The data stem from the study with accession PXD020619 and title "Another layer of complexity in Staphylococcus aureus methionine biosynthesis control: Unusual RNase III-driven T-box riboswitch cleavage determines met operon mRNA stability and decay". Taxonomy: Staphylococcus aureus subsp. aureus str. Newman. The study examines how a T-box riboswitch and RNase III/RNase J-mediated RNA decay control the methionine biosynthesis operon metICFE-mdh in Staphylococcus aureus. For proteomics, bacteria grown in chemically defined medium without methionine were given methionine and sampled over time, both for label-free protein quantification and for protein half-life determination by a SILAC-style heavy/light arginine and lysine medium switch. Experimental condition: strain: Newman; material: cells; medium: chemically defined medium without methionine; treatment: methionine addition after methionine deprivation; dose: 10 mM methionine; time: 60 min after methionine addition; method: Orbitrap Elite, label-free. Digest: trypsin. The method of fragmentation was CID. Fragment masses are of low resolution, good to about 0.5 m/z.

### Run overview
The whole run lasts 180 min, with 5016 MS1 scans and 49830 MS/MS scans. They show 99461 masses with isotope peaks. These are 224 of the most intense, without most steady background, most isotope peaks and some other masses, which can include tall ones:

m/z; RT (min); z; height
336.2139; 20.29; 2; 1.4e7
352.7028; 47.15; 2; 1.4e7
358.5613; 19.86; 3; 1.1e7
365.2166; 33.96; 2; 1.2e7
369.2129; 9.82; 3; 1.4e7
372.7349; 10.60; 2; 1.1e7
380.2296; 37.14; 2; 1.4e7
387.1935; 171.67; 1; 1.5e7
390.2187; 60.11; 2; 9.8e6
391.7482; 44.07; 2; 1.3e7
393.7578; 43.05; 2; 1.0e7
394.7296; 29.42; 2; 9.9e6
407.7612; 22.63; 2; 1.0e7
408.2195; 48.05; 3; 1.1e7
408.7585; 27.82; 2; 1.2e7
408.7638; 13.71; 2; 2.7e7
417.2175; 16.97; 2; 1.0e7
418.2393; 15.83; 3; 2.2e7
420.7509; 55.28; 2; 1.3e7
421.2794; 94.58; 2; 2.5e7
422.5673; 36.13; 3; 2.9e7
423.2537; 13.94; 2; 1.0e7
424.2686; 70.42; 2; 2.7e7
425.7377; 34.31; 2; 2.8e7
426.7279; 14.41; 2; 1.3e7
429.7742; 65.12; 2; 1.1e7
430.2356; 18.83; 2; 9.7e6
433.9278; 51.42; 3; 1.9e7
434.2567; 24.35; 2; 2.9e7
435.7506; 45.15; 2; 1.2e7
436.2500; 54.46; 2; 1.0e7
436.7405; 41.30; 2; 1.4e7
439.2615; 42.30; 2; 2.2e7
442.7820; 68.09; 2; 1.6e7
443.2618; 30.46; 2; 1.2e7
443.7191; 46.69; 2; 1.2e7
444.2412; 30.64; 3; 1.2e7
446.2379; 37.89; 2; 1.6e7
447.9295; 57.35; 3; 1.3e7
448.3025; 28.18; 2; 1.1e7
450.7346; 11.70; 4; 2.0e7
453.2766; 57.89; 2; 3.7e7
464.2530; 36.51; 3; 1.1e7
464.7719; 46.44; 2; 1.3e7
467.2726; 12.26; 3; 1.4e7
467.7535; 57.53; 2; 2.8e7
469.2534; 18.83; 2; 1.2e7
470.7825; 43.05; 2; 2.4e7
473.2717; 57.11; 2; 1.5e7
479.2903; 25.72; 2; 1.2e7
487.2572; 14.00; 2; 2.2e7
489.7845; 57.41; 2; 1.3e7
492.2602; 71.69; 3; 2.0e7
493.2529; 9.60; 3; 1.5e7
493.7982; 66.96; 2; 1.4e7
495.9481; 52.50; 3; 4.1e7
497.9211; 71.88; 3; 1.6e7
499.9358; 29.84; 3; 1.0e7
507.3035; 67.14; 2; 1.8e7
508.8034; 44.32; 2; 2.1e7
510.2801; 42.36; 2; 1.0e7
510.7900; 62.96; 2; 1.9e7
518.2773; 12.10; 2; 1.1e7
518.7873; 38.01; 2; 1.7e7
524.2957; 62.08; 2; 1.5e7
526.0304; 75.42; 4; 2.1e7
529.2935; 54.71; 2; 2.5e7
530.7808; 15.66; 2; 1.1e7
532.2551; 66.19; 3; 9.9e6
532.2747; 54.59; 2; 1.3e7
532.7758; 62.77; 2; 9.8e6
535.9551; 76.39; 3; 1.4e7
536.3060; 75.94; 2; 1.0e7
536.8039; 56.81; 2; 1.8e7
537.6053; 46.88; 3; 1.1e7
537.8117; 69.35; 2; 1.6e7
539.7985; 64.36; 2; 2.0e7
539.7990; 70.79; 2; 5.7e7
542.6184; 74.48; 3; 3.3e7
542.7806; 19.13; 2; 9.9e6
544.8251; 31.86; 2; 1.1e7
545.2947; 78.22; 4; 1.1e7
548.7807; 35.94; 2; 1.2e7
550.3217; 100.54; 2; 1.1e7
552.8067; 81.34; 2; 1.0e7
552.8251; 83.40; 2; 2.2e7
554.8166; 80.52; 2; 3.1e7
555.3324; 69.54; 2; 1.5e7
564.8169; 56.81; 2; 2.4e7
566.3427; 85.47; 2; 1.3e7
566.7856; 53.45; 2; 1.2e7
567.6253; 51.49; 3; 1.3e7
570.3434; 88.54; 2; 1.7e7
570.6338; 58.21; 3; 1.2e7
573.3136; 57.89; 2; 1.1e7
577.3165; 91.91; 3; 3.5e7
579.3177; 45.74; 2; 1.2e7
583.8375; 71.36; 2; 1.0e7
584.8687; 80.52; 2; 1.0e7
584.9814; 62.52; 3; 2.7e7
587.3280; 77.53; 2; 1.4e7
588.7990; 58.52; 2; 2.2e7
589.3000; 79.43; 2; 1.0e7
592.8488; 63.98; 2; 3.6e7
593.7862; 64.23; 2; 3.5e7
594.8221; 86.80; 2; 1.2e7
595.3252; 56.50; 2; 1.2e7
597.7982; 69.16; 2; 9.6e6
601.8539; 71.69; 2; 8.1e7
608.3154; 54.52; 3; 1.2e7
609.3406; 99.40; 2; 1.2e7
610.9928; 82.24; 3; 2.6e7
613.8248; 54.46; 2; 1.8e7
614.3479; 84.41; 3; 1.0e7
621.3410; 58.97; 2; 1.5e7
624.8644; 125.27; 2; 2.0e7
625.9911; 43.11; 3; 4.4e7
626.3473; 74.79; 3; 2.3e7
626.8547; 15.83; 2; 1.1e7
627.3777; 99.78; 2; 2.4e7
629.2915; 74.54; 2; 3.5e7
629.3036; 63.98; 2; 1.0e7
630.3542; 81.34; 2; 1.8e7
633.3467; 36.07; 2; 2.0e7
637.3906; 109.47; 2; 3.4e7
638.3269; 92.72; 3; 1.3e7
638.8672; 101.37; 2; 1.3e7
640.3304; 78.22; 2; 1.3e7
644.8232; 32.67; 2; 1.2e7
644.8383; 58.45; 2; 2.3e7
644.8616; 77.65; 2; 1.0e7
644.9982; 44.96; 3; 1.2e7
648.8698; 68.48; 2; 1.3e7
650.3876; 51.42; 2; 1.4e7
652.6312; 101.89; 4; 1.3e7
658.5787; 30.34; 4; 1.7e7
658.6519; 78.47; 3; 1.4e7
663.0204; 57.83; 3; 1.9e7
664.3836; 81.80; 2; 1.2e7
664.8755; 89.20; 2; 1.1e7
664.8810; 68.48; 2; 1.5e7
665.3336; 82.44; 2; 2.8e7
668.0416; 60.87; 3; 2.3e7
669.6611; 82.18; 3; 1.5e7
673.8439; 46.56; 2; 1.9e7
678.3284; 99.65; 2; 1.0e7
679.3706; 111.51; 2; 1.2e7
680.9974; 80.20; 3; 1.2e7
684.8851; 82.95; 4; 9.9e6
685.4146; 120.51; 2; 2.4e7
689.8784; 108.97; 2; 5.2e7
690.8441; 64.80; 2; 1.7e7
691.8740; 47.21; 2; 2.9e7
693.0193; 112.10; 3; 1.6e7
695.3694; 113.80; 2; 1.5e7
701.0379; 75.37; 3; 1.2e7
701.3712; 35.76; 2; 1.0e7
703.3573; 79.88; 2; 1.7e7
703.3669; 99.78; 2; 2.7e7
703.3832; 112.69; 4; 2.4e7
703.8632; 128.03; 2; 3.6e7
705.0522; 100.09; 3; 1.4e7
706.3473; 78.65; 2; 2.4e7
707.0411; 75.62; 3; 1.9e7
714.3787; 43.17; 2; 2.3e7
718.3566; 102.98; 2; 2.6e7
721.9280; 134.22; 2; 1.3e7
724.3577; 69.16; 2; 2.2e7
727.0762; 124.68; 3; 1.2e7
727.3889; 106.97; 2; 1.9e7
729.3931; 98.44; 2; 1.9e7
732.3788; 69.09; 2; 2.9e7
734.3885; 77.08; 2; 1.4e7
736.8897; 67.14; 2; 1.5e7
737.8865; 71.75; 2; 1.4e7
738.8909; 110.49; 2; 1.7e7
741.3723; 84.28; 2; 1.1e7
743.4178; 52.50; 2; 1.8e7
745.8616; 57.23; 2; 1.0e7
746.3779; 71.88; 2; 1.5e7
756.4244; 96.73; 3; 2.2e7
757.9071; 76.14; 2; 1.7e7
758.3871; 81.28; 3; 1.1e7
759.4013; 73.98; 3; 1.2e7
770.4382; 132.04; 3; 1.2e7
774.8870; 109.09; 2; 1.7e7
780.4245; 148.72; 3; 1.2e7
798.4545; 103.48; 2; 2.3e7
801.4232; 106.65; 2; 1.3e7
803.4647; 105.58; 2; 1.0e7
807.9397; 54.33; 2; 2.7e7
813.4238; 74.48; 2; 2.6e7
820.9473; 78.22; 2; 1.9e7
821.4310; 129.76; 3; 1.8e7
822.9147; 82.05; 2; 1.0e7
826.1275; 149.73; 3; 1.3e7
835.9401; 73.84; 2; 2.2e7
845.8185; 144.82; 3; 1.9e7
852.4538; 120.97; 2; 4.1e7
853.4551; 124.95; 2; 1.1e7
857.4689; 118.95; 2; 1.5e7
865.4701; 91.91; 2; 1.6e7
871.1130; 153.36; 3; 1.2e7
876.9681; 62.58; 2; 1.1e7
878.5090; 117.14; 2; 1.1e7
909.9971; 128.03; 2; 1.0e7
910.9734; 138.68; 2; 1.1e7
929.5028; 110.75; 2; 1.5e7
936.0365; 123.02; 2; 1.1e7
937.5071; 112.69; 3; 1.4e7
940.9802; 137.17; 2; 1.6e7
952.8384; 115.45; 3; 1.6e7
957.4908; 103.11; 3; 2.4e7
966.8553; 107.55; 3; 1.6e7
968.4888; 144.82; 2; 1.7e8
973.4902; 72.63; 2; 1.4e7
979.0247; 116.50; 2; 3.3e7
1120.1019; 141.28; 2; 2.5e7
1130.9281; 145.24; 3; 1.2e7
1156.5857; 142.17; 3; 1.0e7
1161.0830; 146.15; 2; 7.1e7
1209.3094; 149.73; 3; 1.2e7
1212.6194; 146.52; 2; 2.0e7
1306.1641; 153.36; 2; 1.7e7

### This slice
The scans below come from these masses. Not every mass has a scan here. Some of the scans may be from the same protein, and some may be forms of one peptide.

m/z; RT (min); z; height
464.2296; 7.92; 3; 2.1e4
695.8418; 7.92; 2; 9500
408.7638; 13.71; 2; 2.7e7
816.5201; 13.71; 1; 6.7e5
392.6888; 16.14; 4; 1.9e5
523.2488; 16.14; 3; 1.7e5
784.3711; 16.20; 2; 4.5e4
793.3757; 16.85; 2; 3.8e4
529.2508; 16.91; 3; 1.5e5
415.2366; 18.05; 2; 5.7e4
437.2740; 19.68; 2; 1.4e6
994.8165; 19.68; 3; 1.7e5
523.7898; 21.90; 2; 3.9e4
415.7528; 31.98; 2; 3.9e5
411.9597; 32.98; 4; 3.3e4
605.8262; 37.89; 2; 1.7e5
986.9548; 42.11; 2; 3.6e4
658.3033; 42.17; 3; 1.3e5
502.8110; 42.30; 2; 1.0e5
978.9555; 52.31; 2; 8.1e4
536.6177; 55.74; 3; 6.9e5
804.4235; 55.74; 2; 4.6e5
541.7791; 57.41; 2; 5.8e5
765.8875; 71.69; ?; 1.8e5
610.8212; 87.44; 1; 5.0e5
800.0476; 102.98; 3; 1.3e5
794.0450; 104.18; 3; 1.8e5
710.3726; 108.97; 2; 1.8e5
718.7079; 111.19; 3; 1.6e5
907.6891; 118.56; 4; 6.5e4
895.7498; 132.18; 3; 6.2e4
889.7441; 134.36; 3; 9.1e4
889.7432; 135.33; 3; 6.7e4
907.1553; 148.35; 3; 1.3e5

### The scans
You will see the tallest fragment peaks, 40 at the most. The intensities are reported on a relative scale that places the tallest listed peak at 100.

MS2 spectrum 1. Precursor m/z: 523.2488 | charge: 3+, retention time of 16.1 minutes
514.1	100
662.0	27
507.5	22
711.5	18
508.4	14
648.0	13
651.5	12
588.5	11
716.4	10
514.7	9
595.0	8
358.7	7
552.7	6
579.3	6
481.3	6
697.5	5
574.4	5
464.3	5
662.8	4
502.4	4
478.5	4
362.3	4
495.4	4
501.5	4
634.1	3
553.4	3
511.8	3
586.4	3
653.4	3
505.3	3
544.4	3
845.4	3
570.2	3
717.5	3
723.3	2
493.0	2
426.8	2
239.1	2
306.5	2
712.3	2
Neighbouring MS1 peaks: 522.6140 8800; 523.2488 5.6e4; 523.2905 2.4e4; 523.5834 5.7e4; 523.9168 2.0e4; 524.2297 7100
Suggested sequence: M[Oxidation]HIT[Dehydrated]NQEHDAFVK (0.80)
Source protein: Lipid II:glycine glycyltransferase (femX, P0C1Q0), if the peptide is right
Fragment matches:
  464.3 y4
  579.3 y5
  716.4 y6
  358.7 y6^2+
  845.4 y7
  481.3 b4
  723.3 b6
  362.3 b6^2+
  426.8 b7^2+
  495.4 b8^2+
  552.7 b9^2+
  588.5 b10^2+
  662.0 b11^2+
  711.5 b12^2+
  717.5 y6 13C

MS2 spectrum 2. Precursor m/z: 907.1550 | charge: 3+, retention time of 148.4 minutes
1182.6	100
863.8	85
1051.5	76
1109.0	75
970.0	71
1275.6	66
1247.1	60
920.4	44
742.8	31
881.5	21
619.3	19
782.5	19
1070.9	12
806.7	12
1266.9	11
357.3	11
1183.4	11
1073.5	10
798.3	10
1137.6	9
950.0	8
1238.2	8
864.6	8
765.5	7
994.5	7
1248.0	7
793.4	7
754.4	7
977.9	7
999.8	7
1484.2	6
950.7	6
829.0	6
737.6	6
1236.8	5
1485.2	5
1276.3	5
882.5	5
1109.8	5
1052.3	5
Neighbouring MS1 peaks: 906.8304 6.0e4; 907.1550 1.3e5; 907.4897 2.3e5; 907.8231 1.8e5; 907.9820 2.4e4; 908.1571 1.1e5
Suggested sequence: [Carbamidomethyl]-IGEFDYVLNQPLYQLIEQVKPR (0.35)
Source protein: a variant or close relative of Lipid II:glycine glycyltransferase (femX, P0C1Q0), if the peptide is right
Fragment matches:
  742.8 y12^2+
  806.7 y13^2+
  863.8 y14^2+
  920.4 y15^2+
  970.0 y16^2+
  1051.5 y17^2+
  1109.0 y18^2+
  1182.6 y19^2+
  1247.1 y20^2+
  1275.6 y21^2+
  357.3 b3
  619.3 b5
  782.5 b6
  881.5 b7
  994.5 b8
  1236.8 b10
  754.4 a6
  882.5 b7 13C

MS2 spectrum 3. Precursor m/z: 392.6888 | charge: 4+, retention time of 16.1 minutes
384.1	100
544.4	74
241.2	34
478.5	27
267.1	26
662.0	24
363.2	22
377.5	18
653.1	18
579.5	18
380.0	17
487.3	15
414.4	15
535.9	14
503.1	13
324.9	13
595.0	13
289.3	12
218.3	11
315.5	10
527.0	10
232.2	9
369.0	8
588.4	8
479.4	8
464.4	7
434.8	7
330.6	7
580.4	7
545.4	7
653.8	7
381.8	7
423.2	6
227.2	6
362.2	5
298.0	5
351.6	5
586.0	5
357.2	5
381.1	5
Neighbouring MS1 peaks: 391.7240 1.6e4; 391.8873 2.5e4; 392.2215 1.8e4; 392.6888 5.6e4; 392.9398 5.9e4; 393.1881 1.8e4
Suggested sequence: M[Oxidation]HIT[Dehydrated]NQEHDAFVK (0.80)
Source protein: Lipid II:glycine glycyltransferase (femX, P0C1Q0), if the peptide is right
Fragment matches:
  464.4 y4
  487.3 y8^2+
  544.4 y9^2+
  586.0 y10^2+
  241.2 b4^2+
  362.2 b6^2+
  369.0 b9^3+
  588.4 b10^2+
  662.0 b11^2+
  414.4 y7-H2O^2+
  267.1 b2-H2O
  579.5 y5 or b10-H2O^2+

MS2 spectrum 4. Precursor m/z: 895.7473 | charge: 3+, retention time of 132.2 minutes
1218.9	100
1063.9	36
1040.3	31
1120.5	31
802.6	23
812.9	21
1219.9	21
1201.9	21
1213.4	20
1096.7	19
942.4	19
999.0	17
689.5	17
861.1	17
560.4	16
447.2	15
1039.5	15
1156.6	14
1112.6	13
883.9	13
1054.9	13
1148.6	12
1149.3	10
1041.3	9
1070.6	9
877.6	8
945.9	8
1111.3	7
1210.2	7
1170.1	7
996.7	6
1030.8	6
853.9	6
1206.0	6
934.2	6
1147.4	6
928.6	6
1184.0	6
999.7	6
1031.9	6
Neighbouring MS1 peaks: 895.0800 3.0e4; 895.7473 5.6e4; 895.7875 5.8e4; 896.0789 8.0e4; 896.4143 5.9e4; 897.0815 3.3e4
Suggested sequence: M[Oxidation]LNSFDAAYHSLC[Carbamidomethyl]EEVLEIGNTR (0.90)
Source protein: Thymidylate synthase (thyA, A6QGX8)
Fragment matches:
  447.2 y4
  560.4 y5
  689.5 y6
  802.6 y7
  945.9 y16^2+
  1112.6 y19^2+
  1213.4 y21^2+
  942.4 b16^2+
  999.0 b17^2+
  1063.9 b18^2+
  1120.5 b19^2+
  1206.0 b21^2+
  883.9 b15-H2O^2+
  1148.6 b20^2+ or b10-H2O

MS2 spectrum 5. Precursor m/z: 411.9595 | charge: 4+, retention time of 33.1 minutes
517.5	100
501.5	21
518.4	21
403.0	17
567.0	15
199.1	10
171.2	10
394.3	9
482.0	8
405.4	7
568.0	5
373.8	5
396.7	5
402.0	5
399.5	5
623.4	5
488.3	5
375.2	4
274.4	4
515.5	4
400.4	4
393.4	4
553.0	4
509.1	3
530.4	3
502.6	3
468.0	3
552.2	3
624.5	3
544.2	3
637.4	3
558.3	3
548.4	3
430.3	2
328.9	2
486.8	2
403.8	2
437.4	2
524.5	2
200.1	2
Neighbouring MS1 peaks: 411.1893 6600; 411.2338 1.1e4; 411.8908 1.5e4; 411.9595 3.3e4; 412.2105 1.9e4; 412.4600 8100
Suggested sequence: none found

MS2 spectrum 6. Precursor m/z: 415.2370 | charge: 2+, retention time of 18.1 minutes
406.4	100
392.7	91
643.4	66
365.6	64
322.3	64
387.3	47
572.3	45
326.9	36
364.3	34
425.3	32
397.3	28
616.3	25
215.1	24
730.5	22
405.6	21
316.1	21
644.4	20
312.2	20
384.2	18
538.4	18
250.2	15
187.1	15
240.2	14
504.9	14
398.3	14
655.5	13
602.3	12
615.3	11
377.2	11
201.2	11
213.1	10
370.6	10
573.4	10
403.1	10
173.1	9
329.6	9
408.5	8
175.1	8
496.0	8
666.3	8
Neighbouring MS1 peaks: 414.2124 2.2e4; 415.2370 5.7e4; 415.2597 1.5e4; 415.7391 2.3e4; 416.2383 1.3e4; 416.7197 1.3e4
Suggested sequence: VSAFIHR (0.99)
Source protein: Endonuclease MutS2 (mutS2, A6QG46)
Fragment matches:
  175.1 y1
  312.2 y2
  425.3 y3
  572.3 y4
  643.4 y5
  322.3 y5^2+
  730.5 y6
  365.6 y6^2+
  187.1 b2
  655.5 b6
  240.2 b3-H2O
  387.3 b4-H2O
  406.4 precursor-H2O^2+
  573.4 y4 13C
  644.4 y5 13C

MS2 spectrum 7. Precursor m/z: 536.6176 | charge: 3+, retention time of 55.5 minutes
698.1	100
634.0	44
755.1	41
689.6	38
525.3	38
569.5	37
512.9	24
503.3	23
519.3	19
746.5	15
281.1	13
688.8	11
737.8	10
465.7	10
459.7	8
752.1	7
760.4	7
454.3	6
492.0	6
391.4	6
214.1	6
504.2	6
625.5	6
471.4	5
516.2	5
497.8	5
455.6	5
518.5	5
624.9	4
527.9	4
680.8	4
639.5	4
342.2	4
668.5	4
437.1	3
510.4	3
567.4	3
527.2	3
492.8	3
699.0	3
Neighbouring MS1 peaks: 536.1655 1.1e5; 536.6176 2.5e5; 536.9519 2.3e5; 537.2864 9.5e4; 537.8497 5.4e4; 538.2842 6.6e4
Suggested sequence: VNQELNELHAEIAK (0.99)
Source protein: Lipid II:glycine glycyltransferase (femX, P0C1Q0)
Fragment matches:
  668.5 y6
  391.4 y7^2+
  512.9 y9^2+
  569.5 y10^2+
  634.0 y11^2+
  698.1 y12^2+
  465.7 y12^3+
  755.1 y13^2+
  214.1 b2
  342.2 b3
  471.4 b4
  639.5 b11^2+
  688.8 y12-H2O^2+
  454.3 b4-NH3

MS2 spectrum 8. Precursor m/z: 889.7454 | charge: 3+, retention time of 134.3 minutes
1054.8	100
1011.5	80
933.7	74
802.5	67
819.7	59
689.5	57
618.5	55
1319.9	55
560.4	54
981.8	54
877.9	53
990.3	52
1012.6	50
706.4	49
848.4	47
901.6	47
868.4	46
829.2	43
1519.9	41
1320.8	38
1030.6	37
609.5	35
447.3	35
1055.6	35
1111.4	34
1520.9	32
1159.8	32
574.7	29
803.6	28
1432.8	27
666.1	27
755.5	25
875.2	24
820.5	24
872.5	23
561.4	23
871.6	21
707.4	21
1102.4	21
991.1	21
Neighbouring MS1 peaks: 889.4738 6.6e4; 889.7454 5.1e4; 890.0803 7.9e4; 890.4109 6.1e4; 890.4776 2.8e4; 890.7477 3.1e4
Suggested sequence: M[Oxidation]LNSFD[Dehydrated]AAYHSLC[Carbamidomethyl]EEVLEIGNTR (0.50); or M[Oxidation]LNS[Dehydrated]FDAAYHSLC[Carbamidomethyl]EEVLEIGNTR (0.40)
Too few site-determining ions to place the modification firmly.
Source protein: Thymidylate synthase (thyA, A6QGX8)
Fragment matches (best match):
  447.3 y4
  560.4 y5
  689.5 y6
  802.5 y7
  901.6 y8
  1030.6 y9
  1159.8 y10
  1319.9 y11
  1432.8 y12
  1519.9 y13
  829.2 y14^2+
  981.8 y17^2+
  706.4 b6
  848.4 b8
  1011.5 b9
  574.7 b10^2+
  618.5 b11^2+
  819.7 b14^2+
  933.7 b16^2+
  990.3 b17^2+
  1054.8 b18^2+
  1111.4 b19^2+
  666.1 b12-H2O^2+
  875.2 b15-H2O^2+
  609.5 b5 or b11-H2O^2+
  1102.4 b19-H2O^2+ or b19-NH3^2+
  561.4 y5 13C
  707.4 b6 13C
  803.6 y7 13C
  1012.6 b9 13C
  1320.8 y11 13C
  1520.9 y13 13C

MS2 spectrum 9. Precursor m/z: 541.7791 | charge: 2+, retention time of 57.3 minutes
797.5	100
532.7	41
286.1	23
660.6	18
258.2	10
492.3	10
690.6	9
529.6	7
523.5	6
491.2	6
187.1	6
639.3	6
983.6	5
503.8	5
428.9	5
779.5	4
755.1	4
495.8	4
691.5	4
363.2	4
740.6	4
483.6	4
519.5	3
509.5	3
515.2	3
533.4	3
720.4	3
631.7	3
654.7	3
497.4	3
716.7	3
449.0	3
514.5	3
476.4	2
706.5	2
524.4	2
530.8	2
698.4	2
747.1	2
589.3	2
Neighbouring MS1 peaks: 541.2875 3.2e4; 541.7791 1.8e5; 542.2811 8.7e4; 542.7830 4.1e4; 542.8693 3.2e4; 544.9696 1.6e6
Suggested sequence: VWGTYLSEK (0.99)
Source protein: Lipid II:glycine glycyltransferase (femX, P0C1Q0)
Fragment matches:
  363.2 y3
  476.4 y4
  639.3 y5
  740.6 y6
  797.5 y7
  983.6 y8
  492.3 y8^2+
  286.1 b2
  720.4 b6
  589.3 b5-H2O
  258.2 a2 or y2-H2O
  532.7 precursor-H2O^2+

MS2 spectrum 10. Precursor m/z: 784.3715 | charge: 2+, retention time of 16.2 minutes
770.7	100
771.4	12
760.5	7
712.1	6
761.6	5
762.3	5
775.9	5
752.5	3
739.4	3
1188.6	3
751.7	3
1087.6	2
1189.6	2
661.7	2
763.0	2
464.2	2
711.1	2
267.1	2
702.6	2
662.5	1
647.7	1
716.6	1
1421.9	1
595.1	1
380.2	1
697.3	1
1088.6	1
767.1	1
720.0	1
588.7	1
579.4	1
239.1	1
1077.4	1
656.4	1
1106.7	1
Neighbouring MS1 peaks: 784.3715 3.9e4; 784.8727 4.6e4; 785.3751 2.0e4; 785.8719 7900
Suggested sequence: unidentified

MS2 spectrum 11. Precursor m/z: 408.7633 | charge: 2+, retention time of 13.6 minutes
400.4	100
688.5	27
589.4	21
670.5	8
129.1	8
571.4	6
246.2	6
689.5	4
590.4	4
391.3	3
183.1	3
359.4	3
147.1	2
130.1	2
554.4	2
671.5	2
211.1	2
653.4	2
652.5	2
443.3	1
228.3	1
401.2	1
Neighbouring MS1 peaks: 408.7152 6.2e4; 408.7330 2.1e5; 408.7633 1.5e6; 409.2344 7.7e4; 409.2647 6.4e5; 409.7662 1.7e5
Suggested sequence: KVTELVK (0.99)
Source protein: Alkaline shock protein 23 (asp23, P0A0P8)
Fragment matches:
  147.1 y1
  246.2 y2
  359.4 y3
  589.4 y5
  688.5 y6
  129.1 y1-H2O
  554.4 b5-NH3
  653.4 b6-NH3
  590.4 y5 13C
  689.5 y6 13C

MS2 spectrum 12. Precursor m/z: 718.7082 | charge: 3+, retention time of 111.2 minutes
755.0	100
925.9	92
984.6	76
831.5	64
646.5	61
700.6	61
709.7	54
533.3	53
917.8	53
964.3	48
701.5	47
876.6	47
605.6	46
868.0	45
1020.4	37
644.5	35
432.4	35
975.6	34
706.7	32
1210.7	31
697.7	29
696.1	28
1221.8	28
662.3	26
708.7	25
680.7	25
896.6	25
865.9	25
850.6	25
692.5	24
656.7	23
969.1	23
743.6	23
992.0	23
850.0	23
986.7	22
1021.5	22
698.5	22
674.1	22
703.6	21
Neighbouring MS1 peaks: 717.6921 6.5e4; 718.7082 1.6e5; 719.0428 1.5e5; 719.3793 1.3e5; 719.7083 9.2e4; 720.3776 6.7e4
Suggested sequence: GFVVDYSNKEALNALLDSAK (0.90)
Source protein: Lipid II:glycine glycyltransferase (femX, P0C1Q0)
Fragment matches:
  533.3 y5
  646.5 y6
  831.5 y8
  876.6 y16^2+
  975.6 y18^2+
  1210.7 b11
  662.3 b12^2+
  755.0 b14^2+
  868.0 b16^2+
  969.1 b18^2+
  925.9 b17^2+ or y17^2+

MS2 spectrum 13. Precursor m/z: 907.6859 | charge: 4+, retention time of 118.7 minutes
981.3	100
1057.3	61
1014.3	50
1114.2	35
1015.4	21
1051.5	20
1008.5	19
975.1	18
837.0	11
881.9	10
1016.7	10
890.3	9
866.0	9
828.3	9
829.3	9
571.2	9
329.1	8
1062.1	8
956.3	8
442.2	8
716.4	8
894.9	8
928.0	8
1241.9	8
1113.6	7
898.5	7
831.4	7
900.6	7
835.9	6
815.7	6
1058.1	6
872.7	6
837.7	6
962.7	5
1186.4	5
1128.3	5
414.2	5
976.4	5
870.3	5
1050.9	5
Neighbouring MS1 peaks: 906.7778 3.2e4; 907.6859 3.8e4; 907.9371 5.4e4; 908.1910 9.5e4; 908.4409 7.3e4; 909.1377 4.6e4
Suggested sequence: EC[Carbamidomethyl]GLEVGEFVHTFGDAHIYSNHIDAIQTQLAR (0.90)
Source protein: Thymidylate synthase (thyA, A6QGX8)
Fragment matches:
  716.4 y6
  900.6 y8
  1062.1 y19^2+
  837.0 y22^3+
  1057.3 y28^3+
  1113.6 y30^3+
  1014.3 b27^3+
  329.1 b3-H2O
  442.2 b4-H2O
  571.2 y5-NH3 or b5-H2O

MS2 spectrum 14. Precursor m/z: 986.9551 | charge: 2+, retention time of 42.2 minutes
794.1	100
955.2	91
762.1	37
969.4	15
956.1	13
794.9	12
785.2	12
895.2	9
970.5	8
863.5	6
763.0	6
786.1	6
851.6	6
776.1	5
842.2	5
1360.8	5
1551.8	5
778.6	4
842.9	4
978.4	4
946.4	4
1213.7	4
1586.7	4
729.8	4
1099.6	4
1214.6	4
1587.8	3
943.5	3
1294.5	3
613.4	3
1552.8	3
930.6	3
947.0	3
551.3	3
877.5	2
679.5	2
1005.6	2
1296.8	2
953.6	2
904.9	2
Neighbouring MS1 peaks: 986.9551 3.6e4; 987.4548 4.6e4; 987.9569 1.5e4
Suggested sequence: ALSDPEFNEQYKEQM[Oxidation]K (0.99)
Source protein: Thymidylate synthase (thyA, A6QGX8)
Fragment matches:
  551.3 y4
  679.5 y5
  1099.6 y8
  1213.7 y9
  1360.8 y10
  1586.7 y12
  794.1 y12^2+
  851.6 y13^2+
  895.2 y14^2+
  613.4 b6
  1294.5 b11
  1551.8 b13
  953.6 y7-NH3
  785.2 y12-H2O^2+
  1214.6 y9 13C
  1552.8 b13 13C
  1587.8 y12 13C

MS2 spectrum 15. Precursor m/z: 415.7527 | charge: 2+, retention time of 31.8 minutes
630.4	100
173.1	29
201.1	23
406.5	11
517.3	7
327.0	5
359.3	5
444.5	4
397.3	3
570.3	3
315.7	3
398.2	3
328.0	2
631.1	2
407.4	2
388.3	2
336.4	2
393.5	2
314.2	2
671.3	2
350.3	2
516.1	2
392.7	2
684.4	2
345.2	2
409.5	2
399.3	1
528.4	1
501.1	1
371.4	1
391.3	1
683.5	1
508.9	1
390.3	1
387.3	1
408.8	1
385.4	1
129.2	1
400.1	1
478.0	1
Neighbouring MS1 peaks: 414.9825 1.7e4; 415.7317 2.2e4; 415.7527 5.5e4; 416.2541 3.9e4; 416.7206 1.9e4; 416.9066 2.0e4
Suggested sequence: TVIEQIK (0.65)
Source protein: Thymidylate synthase (thyA, A6QGX8), if the peptide is right
Fragment matches:
  388.3 y3
  517.3 y4
  630.4 y5
  315.7 y5^2+
  201.1 b2
  173.1 a2
  406.5 precursor-H2O^2+

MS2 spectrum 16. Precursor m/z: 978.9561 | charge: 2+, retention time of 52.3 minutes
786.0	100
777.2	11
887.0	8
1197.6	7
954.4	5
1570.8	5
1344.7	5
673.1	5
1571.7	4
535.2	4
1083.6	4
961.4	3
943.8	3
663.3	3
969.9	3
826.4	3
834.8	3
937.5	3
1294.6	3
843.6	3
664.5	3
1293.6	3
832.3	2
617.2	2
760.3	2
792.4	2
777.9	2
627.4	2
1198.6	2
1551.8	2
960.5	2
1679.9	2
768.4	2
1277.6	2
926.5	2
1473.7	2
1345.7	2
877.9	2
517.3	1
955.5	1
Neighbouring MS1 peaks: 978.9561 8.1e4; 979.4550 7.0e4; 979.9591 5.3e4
Against scan 14, the neutral mass is about 16.00 Da lighter. The peaks in common include scan 14's b11 and b13. Moved by the same mass: that scan's y4 to 535.2, y5 to 663.3, y8 to 1083.6, y9 to 1197.6, y10 to 1344.7.
Suggested sequence: ALSDPEFNEQYKEQMK (0.99)
Source protein: Thymidylate synthase (thyA, A6QGX8)
Fragment matches:
  535.2 y4
  663.3 y5
  826.4 y6
  954.4 y7
  1083.6 y8
  1197.6 y9
  1344.7 y10
  1570.8 y12
  786.0 y12^2+
  843.6 y13^2+
  887.0 y14^2+
  760.3 b7
  1294.6 b11
  1551.8 b13
  937.5 y7-NH3
  777.2 y12-H2O^2+
  1277.6 b11-NH3
  969.9 precursor-H2O^2+
  955.5 y7 13C
  1198.6 y9 13C
  1345.7 y10 13C
  1571.7 y12 13C

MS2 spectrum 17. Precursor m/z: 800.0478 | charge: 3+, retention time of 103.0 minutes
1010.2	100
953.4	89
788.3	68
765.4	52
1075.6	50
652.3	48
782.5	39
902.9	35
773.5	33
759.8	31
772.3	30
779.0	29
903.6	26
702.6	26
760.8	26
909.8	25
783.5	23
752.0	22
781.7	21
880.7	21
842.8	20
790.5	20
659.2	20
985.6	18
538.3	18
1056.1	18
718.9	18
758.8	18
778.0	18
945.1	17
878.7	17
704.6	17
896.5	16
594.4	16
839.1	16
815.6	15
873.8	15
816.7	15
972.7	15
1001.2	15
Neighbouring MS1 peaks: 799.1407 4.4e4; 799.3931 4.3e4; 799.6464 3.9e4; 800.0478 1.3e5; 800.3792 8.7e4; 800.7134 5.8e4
Suggested sequence: M[Oxidation]TMITPIDKNDDELLNSFER (0.70); or MTM[Oxidation]ITPIDKNDDELLNSFER (0.15)
Too few site-determining ions to place the modification firmly.
Source protein: Lipid II:glycine glycyltransferase (femX, P0C1Q0)
Fragment matches (best match):
  538.3 y4
  652.3 y5
  765.4 y6
  878.7 y7
  902.9 y15^2+
  953.4 y16^2+
  1010.2 y17^2+
  1075.6 y18^2+
  594.4 b5
  873.8 b15^2+
  752.0 b13-H2O^2+

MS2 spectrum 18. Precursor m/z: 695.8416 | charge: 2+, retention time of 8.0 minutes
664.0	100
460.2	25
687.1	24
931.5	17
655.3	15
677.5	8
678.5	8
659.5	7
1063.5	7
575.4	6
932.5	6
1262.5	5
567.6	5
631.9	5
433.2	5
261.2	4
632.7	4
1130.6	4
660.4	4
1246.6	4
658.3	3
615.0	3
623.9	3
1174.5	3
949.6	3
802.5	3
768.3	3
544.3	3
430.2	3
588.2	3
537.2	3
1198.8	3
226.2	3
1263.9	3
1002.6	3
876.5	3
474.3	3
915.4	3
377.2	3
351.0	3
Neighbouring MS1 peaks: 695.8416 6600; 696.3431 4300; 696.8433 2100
Suggested sequence: KAQNM[Oxidation]INDAQNK (0.99)
Source protein: Lipid II:glycine glycyltransferase (femX, P0C1Q0)
Fragment matches:
  261.2 y2
  460.2 y4
  575.4 y5
  802.5 y7
  949.6 y8
  1063.5 y9
  1262.5 y11
  631.9 y11^2+
  931.5 b8
  1002.6 b9
  1130.6 b10
  1174.5 y10-NH3
  687.1 precursor-H2O^2+

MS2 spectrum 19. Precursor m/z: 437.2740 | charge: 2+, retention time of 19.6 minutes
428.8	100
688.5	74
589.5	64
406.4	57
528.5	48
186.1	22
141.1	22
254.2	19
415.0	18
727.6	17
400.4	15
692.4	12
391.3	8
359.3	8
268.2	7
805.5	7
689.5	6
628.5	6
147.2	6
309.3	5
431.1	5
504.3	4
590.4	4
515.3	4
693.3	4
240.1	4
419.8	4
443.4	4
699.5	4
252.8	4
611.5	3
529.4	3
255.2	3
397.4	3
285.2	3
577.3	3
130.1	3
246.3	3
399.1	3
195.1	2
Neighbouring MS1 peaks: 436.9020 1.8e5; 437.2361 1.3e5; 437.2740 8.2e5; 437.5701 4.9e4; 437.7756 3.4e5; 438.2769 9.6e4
Suggested sequence: [Carbamidomethyl]-KVTELVK (0.45); or K[Carbamidomethyl]VTELVK (0.45)
Too few site-determining ions to place the modification firmly.
Source protein: Alkaline shock protein 23 (asp23, P0A0P8)
Fragment matches (best match):
  147.2 y1
  246.3 y2
  359.3 y3
  589.5 y5
  688.5 y6
  186.1 b1
  285.2 b2
  515.3 b4
  628.5 b5
  727.6 b6
  130.1 y1-NH3
  268.2 b2-NH3
  611.5 b5-NH3
  699.5 a6
  590.4 y5 13C
  689.5 y6 13C

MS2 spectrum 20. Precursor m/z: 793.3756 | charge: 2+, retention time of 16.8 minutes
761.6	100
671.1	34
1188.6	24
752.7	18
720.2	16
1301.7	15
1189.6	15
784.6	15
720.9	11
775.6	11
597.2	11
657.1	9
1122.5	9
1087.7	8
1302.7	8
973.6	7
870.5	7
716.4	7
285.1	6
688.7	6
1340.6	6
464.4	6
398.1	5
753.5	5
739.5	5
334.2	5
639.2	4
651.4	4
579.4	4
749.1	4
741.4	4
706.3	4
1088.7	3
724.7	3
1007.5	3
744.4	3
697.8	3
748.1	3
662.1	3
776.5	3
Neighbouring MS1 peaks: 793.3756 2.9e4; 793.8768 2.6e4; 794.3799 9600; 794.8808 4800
Suggested sequence: M[Oxidation]HITNQEHDAFVK (0.99)
Source protein: Lipid II:glycine glycyltransferase (femX, P0C1Q0)
Fragment matches:
  464.4 y4
  579.4 y5
  716.4 y6
  973.6 y8
  1087.7 y9
  1188.6 y10
  1301.7 y11
  651.4 y11^2+
  285.1 b2
  398.1 b3
  741.4 b6
  870.5 b7
  1007.5 b8
  1122.5 b9
  597.2 b10^2+
  1340.6 b11
  671.1 b11^2+
  720.2 y12^2+ or b12^2+
  784.6 precursor-H2O^2+
  1088.7 y9 13C
  1189.6 y10 13C
  1302.7 y11 13C

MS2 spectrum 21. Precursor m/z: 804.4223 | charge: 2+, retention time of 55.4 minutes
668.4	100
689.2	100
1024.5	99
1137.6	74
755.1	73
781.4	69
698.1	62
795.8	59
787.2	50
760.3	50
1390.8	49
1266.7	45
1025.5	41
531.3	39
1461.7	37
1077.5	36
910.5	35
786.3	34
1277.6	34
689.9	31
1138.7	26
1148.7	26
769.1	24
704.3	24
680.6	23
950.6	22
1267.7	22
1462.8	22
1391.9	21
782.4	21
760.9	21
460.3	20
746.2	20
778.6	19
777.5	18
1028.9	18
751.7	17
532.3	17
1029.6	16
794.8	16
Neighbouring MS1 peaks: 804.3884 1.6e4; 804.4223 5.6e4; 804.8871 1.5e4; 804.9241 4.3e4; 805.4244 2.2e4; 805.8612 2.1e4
Same neutral mass as scan 7, in a different charge state and at about the same time. Shared peaks include that scan's y6, y12^2+ and y13^2+.
Suggested sequence: VNQELNELHAEIAK (0.99)
Source protein: Lipid II:glycine glycyltransferase (femX, P0C1Q0)
Fragment matches:
  460.3 y4
  531.3 y5
  668.4 y6
  781.4 y7
  910.5 y8
  1024.5 y9
  1137.6 y10
  1266.7 y11
  698.1 y12^2+
  755.1 y13^2+
  1077.5 b9
  1148.7 b10
  1277.6 b11
  1390.8 b12
  1461.7 b13
  795.8 precursor-H2O^2+
  532.3 y5 13C
  782.4 y7 13C
  1025.5 y9 13C
  1138.7 y10 13C
  1267.7 y11 13C
  1391.9 b12 13C
  1462.8 b13 13C

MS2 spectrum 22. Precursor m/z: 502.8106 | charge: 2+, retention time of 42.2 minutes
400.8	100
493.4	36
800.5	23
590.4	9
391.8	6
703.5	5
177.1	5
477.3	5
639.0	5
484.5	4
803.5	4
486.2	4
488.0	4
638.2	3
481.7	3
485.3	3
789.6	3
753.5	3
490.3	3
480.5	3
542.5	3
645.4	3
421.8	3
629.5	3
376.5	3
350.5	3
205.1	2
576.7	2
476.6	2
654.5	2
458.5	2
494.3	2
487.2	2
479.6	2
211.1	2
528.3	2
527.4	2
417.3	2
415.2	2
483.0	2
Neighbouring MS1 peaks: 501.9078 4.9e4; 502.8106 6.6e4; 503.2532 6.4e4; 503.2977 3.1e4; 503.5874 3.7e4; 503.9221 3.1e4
Suggested sequence: GFPLLTTKK (0.99)
Source protein: Thymidylate synthase (thyA, A6QGX8)
Fragment matches:
  477.3 y4
  590.4 y5
  703.5 y6
  800.5 y7
  400.8 y7^2+
  205.1 b2
  415.2 b4
  528.3 b5
  629.5 b6
  177.1 a2
  493.4 precursor-H2O^2+

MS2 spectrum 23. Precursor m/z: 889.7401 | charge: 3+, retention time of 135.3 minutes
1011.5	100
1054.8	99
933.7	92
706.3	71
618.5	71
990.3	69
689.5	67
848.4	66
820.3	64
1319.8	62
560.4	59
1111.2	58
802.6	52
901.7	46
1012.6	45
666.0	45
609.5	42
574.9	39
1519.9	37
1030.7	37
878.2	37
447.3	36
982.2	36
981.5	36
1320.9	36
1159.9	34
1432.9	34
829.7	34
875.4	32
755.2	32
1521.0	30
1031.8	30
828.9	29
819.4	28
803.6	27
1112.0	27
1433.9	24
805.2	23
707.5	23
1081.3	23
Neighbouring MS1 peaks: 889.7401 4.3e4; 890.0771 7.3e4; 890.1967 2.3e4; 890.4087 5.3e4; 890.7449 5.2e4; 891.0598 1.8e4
Suggested sequence: M[Oxidation]LNSFD[Dehydrated]AAYHSLC[Carbamidomethyl]EEVLEIGNTR (0.50); or M[Oxidation]LNS[Dehydrated]FDAAYHSLC[Carbamidomethyl]EEVLEIGNTR (0.40)
Too few site-determining ions to place the modification firmly.
Source protein: Thymidylate synthase (thyA, A6QGX8)
Fragment matches (best match):
  447.3 y4
  560.4 y5
  689.5 y6
  802.6 y7
  901.7 y8
  1030.7 y9
  1159.9 y10
  1319.8 y11
  1432.9 y12
  1519.9 y13
  828.9 y14^2+
  609.5 b5
  706.3 b6
  848.4 b8
  1011.5 b9
  574.9 b10^2+
  618.5 b11^2+
  755.2 b13^2+
  819.4 b14^2+
  933.7 b16^2+
  990.3 b17^2+
  1054.8 b18^2+
  1111.2 b19^2+
  666.0 b12-H2O^2+
  707.5 b6 13C
  803.6 y7 13C
  1012.6 b9 13C
  1031.8 y9 13C
  1320.9 y11 13C
  1433.9 y12 13C
  1521.0 y13 13C

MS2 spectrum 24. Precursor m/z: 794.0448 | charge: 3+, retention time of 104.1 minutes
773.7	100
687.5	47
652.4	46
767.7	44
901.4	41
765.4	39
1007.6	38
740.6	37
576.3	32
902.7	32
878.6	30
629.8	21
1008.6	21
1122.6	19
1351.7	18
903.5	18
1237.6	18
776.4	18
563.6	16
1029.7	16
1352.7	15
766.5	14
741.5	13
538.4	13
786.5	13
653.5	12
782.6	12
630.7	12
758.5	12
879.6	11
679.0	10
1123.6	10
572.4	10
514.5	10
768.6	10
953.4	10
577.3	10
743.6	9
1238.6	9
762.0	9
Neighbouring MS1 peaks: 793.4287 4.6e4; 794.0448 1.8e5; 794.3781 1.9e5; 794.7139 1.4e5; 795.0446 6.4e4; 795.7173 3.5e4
Suggested sequence: M[Oxidation]T[Dehydrated]MITPIDKNDDELLNSFER (0.55); or MT[Dehydrated]M[Oxidation]ITPIDKNDDELLNSFER (0.25); or M[Oxidation]TMIT[Dehydrated]PIDKNDDELLNSFER (0.10)
Too few site-determining ions to place the modification firmly.
Source protein: Lipid II:glycine glycyltransferase (femX, P0C1Q0)
Fragment matches (best match):
  538.4 y4
  652.4 y5
  765.4 y6
  878.6 y7
  1007.6 y8
  1122.6 y9
  1237.6 y10
  1351.7 y11
  740.6 y12^2+
  902.7 y15^2+
  953.4 y16^2+
  576.3 b5
  786.5 b7
  901.4 b8
  1029.7 b9
  572.4 b10^2+
  629.8 b11^2+
  687.5 b12^2+
  758.5 a7
  577.3 b5 13C
  653.5 y5 13C
  766.5 y6 13C
  879.6 y7 13C
  1008.6 y8 13C
  1123.6 y9 13C
  1238.6 y10 13C
  1352.7 y11 13C

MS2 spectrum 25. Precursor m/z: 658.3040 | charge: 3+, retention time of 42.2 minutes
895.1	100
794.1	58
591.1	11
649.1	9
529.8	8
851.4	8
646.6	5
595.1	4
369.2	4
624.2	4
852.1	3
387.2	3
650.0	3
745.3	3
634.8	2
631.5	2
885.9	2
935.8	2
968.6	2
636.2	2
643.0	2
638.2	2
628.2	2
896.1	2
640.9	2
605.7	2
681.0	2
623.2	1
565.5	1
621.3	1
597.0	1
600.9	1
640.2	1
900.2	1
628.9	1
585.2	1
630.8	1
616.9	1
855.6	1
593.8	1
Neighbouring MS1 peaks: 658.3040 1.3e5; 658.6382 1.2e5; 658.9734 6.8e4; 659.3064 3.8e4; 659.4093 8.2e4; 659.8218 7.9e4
The same neutral mass as scan 14, in a different charge state and at about the same time. Shared peaks include scan 14's y12^2+, y13^2+ and y14^2+.
Suggested sequence: ALSDPEFNEQYKEQM[Oxidation]K (0.90)
Source protein: Thymidylate synthase (thyA, A6QGX8)
Fragment matches:
  745.3 y11^2+
  794.1 y12^2+
  529.8 y12^3+
  851.4 y13^2+
  895.1 y14^2+
  634.8 y15^3+
  387.2 b4
  885.9 y14-H2O^2+
  591.1 y14-H2O^3+
  369.2 b4-H2O

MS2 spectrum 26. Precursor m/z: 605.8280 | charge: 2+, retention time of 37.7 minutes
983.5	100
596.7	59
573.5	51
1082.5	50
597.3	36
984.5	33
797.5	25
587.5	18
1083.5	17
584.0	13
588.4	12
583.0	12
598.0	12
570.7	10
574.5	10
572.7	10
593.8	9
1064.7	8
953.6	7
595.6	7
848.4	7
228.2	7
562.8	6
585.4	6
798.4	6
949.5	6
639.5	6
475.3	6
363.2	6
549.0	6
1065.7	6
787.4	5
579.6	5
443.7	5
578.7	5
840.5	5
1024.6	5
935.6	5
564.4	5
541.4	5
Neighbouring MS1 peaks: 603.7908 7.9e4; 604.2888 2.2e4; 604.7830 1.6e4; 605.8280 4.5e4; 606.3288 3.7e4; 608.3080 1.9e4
Against scan 9, this peptide measures about 128.10 Da heavier. Shared peaks include scan 9's y3, y5, y7 and y8. Shifted by that mass: that scan's b6 to 848.4 (b7 here).
Suggested sequence: KVWGTYLSEK (0.99)
Source protein: Lipid II:glycine glycyltransferase (femX, P0C1Q0)
Fragment matches:
  363.2 y3
  639.5 y5
  797.5 y7
  983.5 y8
  1082.5 y9
  228.2 b2
  848.4 b7
  935.6 b8
  1064.7 b9
  596.7 precursor-H2O^2+
  798.4 y7 13C
  984.5 y8 13C
  1065.7 b9 13C
  1083.5 y9 13C

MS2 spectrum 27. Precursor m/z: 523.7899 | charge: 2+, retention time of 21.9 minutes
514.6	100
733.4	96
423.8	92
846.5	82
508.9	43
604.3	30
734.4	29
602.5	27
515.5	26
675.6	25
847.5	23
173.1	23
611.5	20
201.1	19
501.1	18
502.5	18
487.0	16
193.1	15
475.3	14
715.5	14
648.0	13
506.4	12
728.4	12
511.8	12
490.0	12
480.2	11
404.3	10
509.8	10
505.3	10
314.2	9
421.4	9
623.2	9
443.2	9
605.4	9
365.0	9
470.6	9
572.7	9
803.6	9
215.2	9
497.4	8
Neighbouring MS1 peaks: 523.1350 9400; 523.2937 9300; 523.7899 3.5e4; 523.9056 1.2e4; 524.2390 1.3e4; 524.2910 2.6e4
Suggested sequence: SLIEEAKEK (0.99)
Source protein: Endonuclease MutS2 (mutS2, A6QG46)
Fragment matches:
  404.3 y3
  475.3 y4
  604.3 y5
  733.4 y6
  846.5 y7
  423.8 y7^2+
  201.1 b2
  314.2 b3
  443.2 b4
  173.1 a2
  514.6 precursor-H2O^2+
  605.4 y5 13C
  734.4 y6 13C
  847.5 y7 13C

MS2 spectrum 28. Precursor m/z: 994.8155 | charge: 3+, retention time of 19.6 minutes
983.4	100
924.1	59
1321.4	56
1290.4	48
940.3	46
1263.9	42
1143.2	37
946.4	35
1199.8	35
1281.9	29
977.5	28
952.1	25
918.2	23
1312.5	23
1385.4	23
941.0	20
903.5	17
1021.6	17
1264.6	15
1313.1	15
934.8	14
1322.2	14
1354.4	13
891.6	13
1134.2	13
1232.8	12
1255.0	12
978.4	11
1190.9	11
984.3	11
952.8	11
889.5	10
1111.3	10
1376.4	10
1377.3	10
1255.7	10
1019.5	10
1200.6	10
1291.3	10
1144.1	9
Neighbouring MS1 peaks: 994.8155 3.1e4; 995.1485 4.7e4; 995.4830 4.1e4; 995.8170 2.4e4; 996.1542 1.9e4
Suggested sequence: not identified

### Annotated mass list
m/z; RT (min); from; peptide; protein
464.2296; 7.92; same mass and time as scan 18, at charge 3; KAQNM[Oxidation]INDAQNK; femX
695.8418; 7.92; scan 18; KAQNM[Oxidation]INDAQNK; femX
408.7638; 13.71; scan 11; KVTELVK; asp23
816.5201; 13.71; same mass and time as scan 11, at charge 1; KVTELVK; asp23
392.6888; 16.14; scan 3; M[Oxidation]HIT[Dehydrated]NQEHDAFVK (uncertain); femX, if the peptide is right
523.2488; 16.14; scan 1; M[Oxidation]HIT[Dehydrated]NQEHDAFVK (uncertain); femX, if the peptide is right
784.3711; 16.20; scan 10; not assigned; -
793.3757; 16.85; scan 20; M[Oxidation]HITNQEHDAFVK; femX
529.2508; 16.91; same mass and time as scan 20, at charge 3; M[Oxidation]HITNQEHDAFVK; femX
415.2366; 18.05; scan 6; VSAFIHR; mutS2
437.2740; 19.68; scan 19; [Carbamidomethyl]-KVTELVK (site uncertain); asp23
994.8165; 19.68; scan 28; not assigned; -
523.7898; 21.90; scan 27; SLIEEAKEK; mutS2
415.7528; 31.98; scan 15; TVIEQIK (uncertain); thyA, if the peptide is right
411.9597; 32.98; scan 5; not assigned; -
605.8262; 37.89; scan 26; KVWGTYLSEK; femX
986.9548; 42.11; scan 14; ALSDPEFNEQYKEQM[Oxidation]K; thyA
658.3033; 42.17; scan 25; ALSDPEFNEQYKEQM[Oxidation]K; thyA
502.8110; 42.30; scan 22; GFPLLTTKK; thyA
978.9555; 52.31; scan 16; ALSDPEFNEQYKEQMK; thyA
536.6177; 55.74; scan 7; VNQELNELHAEIAK; femX
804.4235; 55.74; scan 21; VNQELNELHAEIAK; femX
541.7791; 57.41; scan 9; VWGTYLSEK; femX
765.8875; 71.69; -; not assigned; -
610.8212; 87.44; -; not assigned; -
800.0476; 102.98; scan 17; M[Oxidation]TMITPIDKNDDELLNSFER (site uncertain); femX
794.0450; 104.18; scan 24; M[Oxidation]T[Dehydrated]MITPIDKNDDELLNSFER (site uncertain); femX
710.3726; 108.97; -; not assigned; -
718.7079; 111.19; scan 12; GFVVDYSNKEALNALLDSAK; femX
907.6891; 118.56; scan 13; EC[Carbamidomethyl]GLEVGEFVHTFGDAHIYSNHIDAIQTQLAR; thyA
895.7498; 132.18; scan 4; M[Oxidation]LNSFDAAYHSLC[Carbamidomethyl]EEVLEIGNTR; thyA
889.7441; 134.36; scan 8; M[Oxidation]LNSFD[Dehydrated]AAYHSLC[Carbamidomethyl]EEVLEIGNTR (site uncertain); thyA
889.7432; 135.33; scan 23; M[Oxidation]LNSFD[Dehydrated]AAYHSLC[Carbamidomethyl]EEVLEIGNTR (site uncertain); thyA
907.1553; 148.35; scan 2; [Carbamidomethyl]-IGEFDYVLNQPLYQLIEQVKPR (only a guess); a variant or close relative of femX, if the peptide is right

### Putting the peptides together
- Scans 4, 8, 13, 14, 16, 22, 23 and 25: 4 peptides of Thymidylate synthase (thyA, A6QGX8). These scans cover residues 1-23, 46-54, 111-126 and 246-277 of its 318 residues. Scan 15 may belong here too.
- Scans 6 and 27: 2 peptides of Endonuclease MutS2 (mutS2, A6QG46). These scans cover residues 71-77 and 568-576 of its 782 residues.
- Scans 7, 9, 12, 17, 18, 20, 21, 24 and 26: 7 peptides of Lipid II:glycine glycyltransferase (femX, P0C1Q0). These scans cover residues 4-16, 75-94, 146-165, 242-255, 269-280 and 375-384 of its 421 residues. Scans 1, 2 and 3 may belong here too.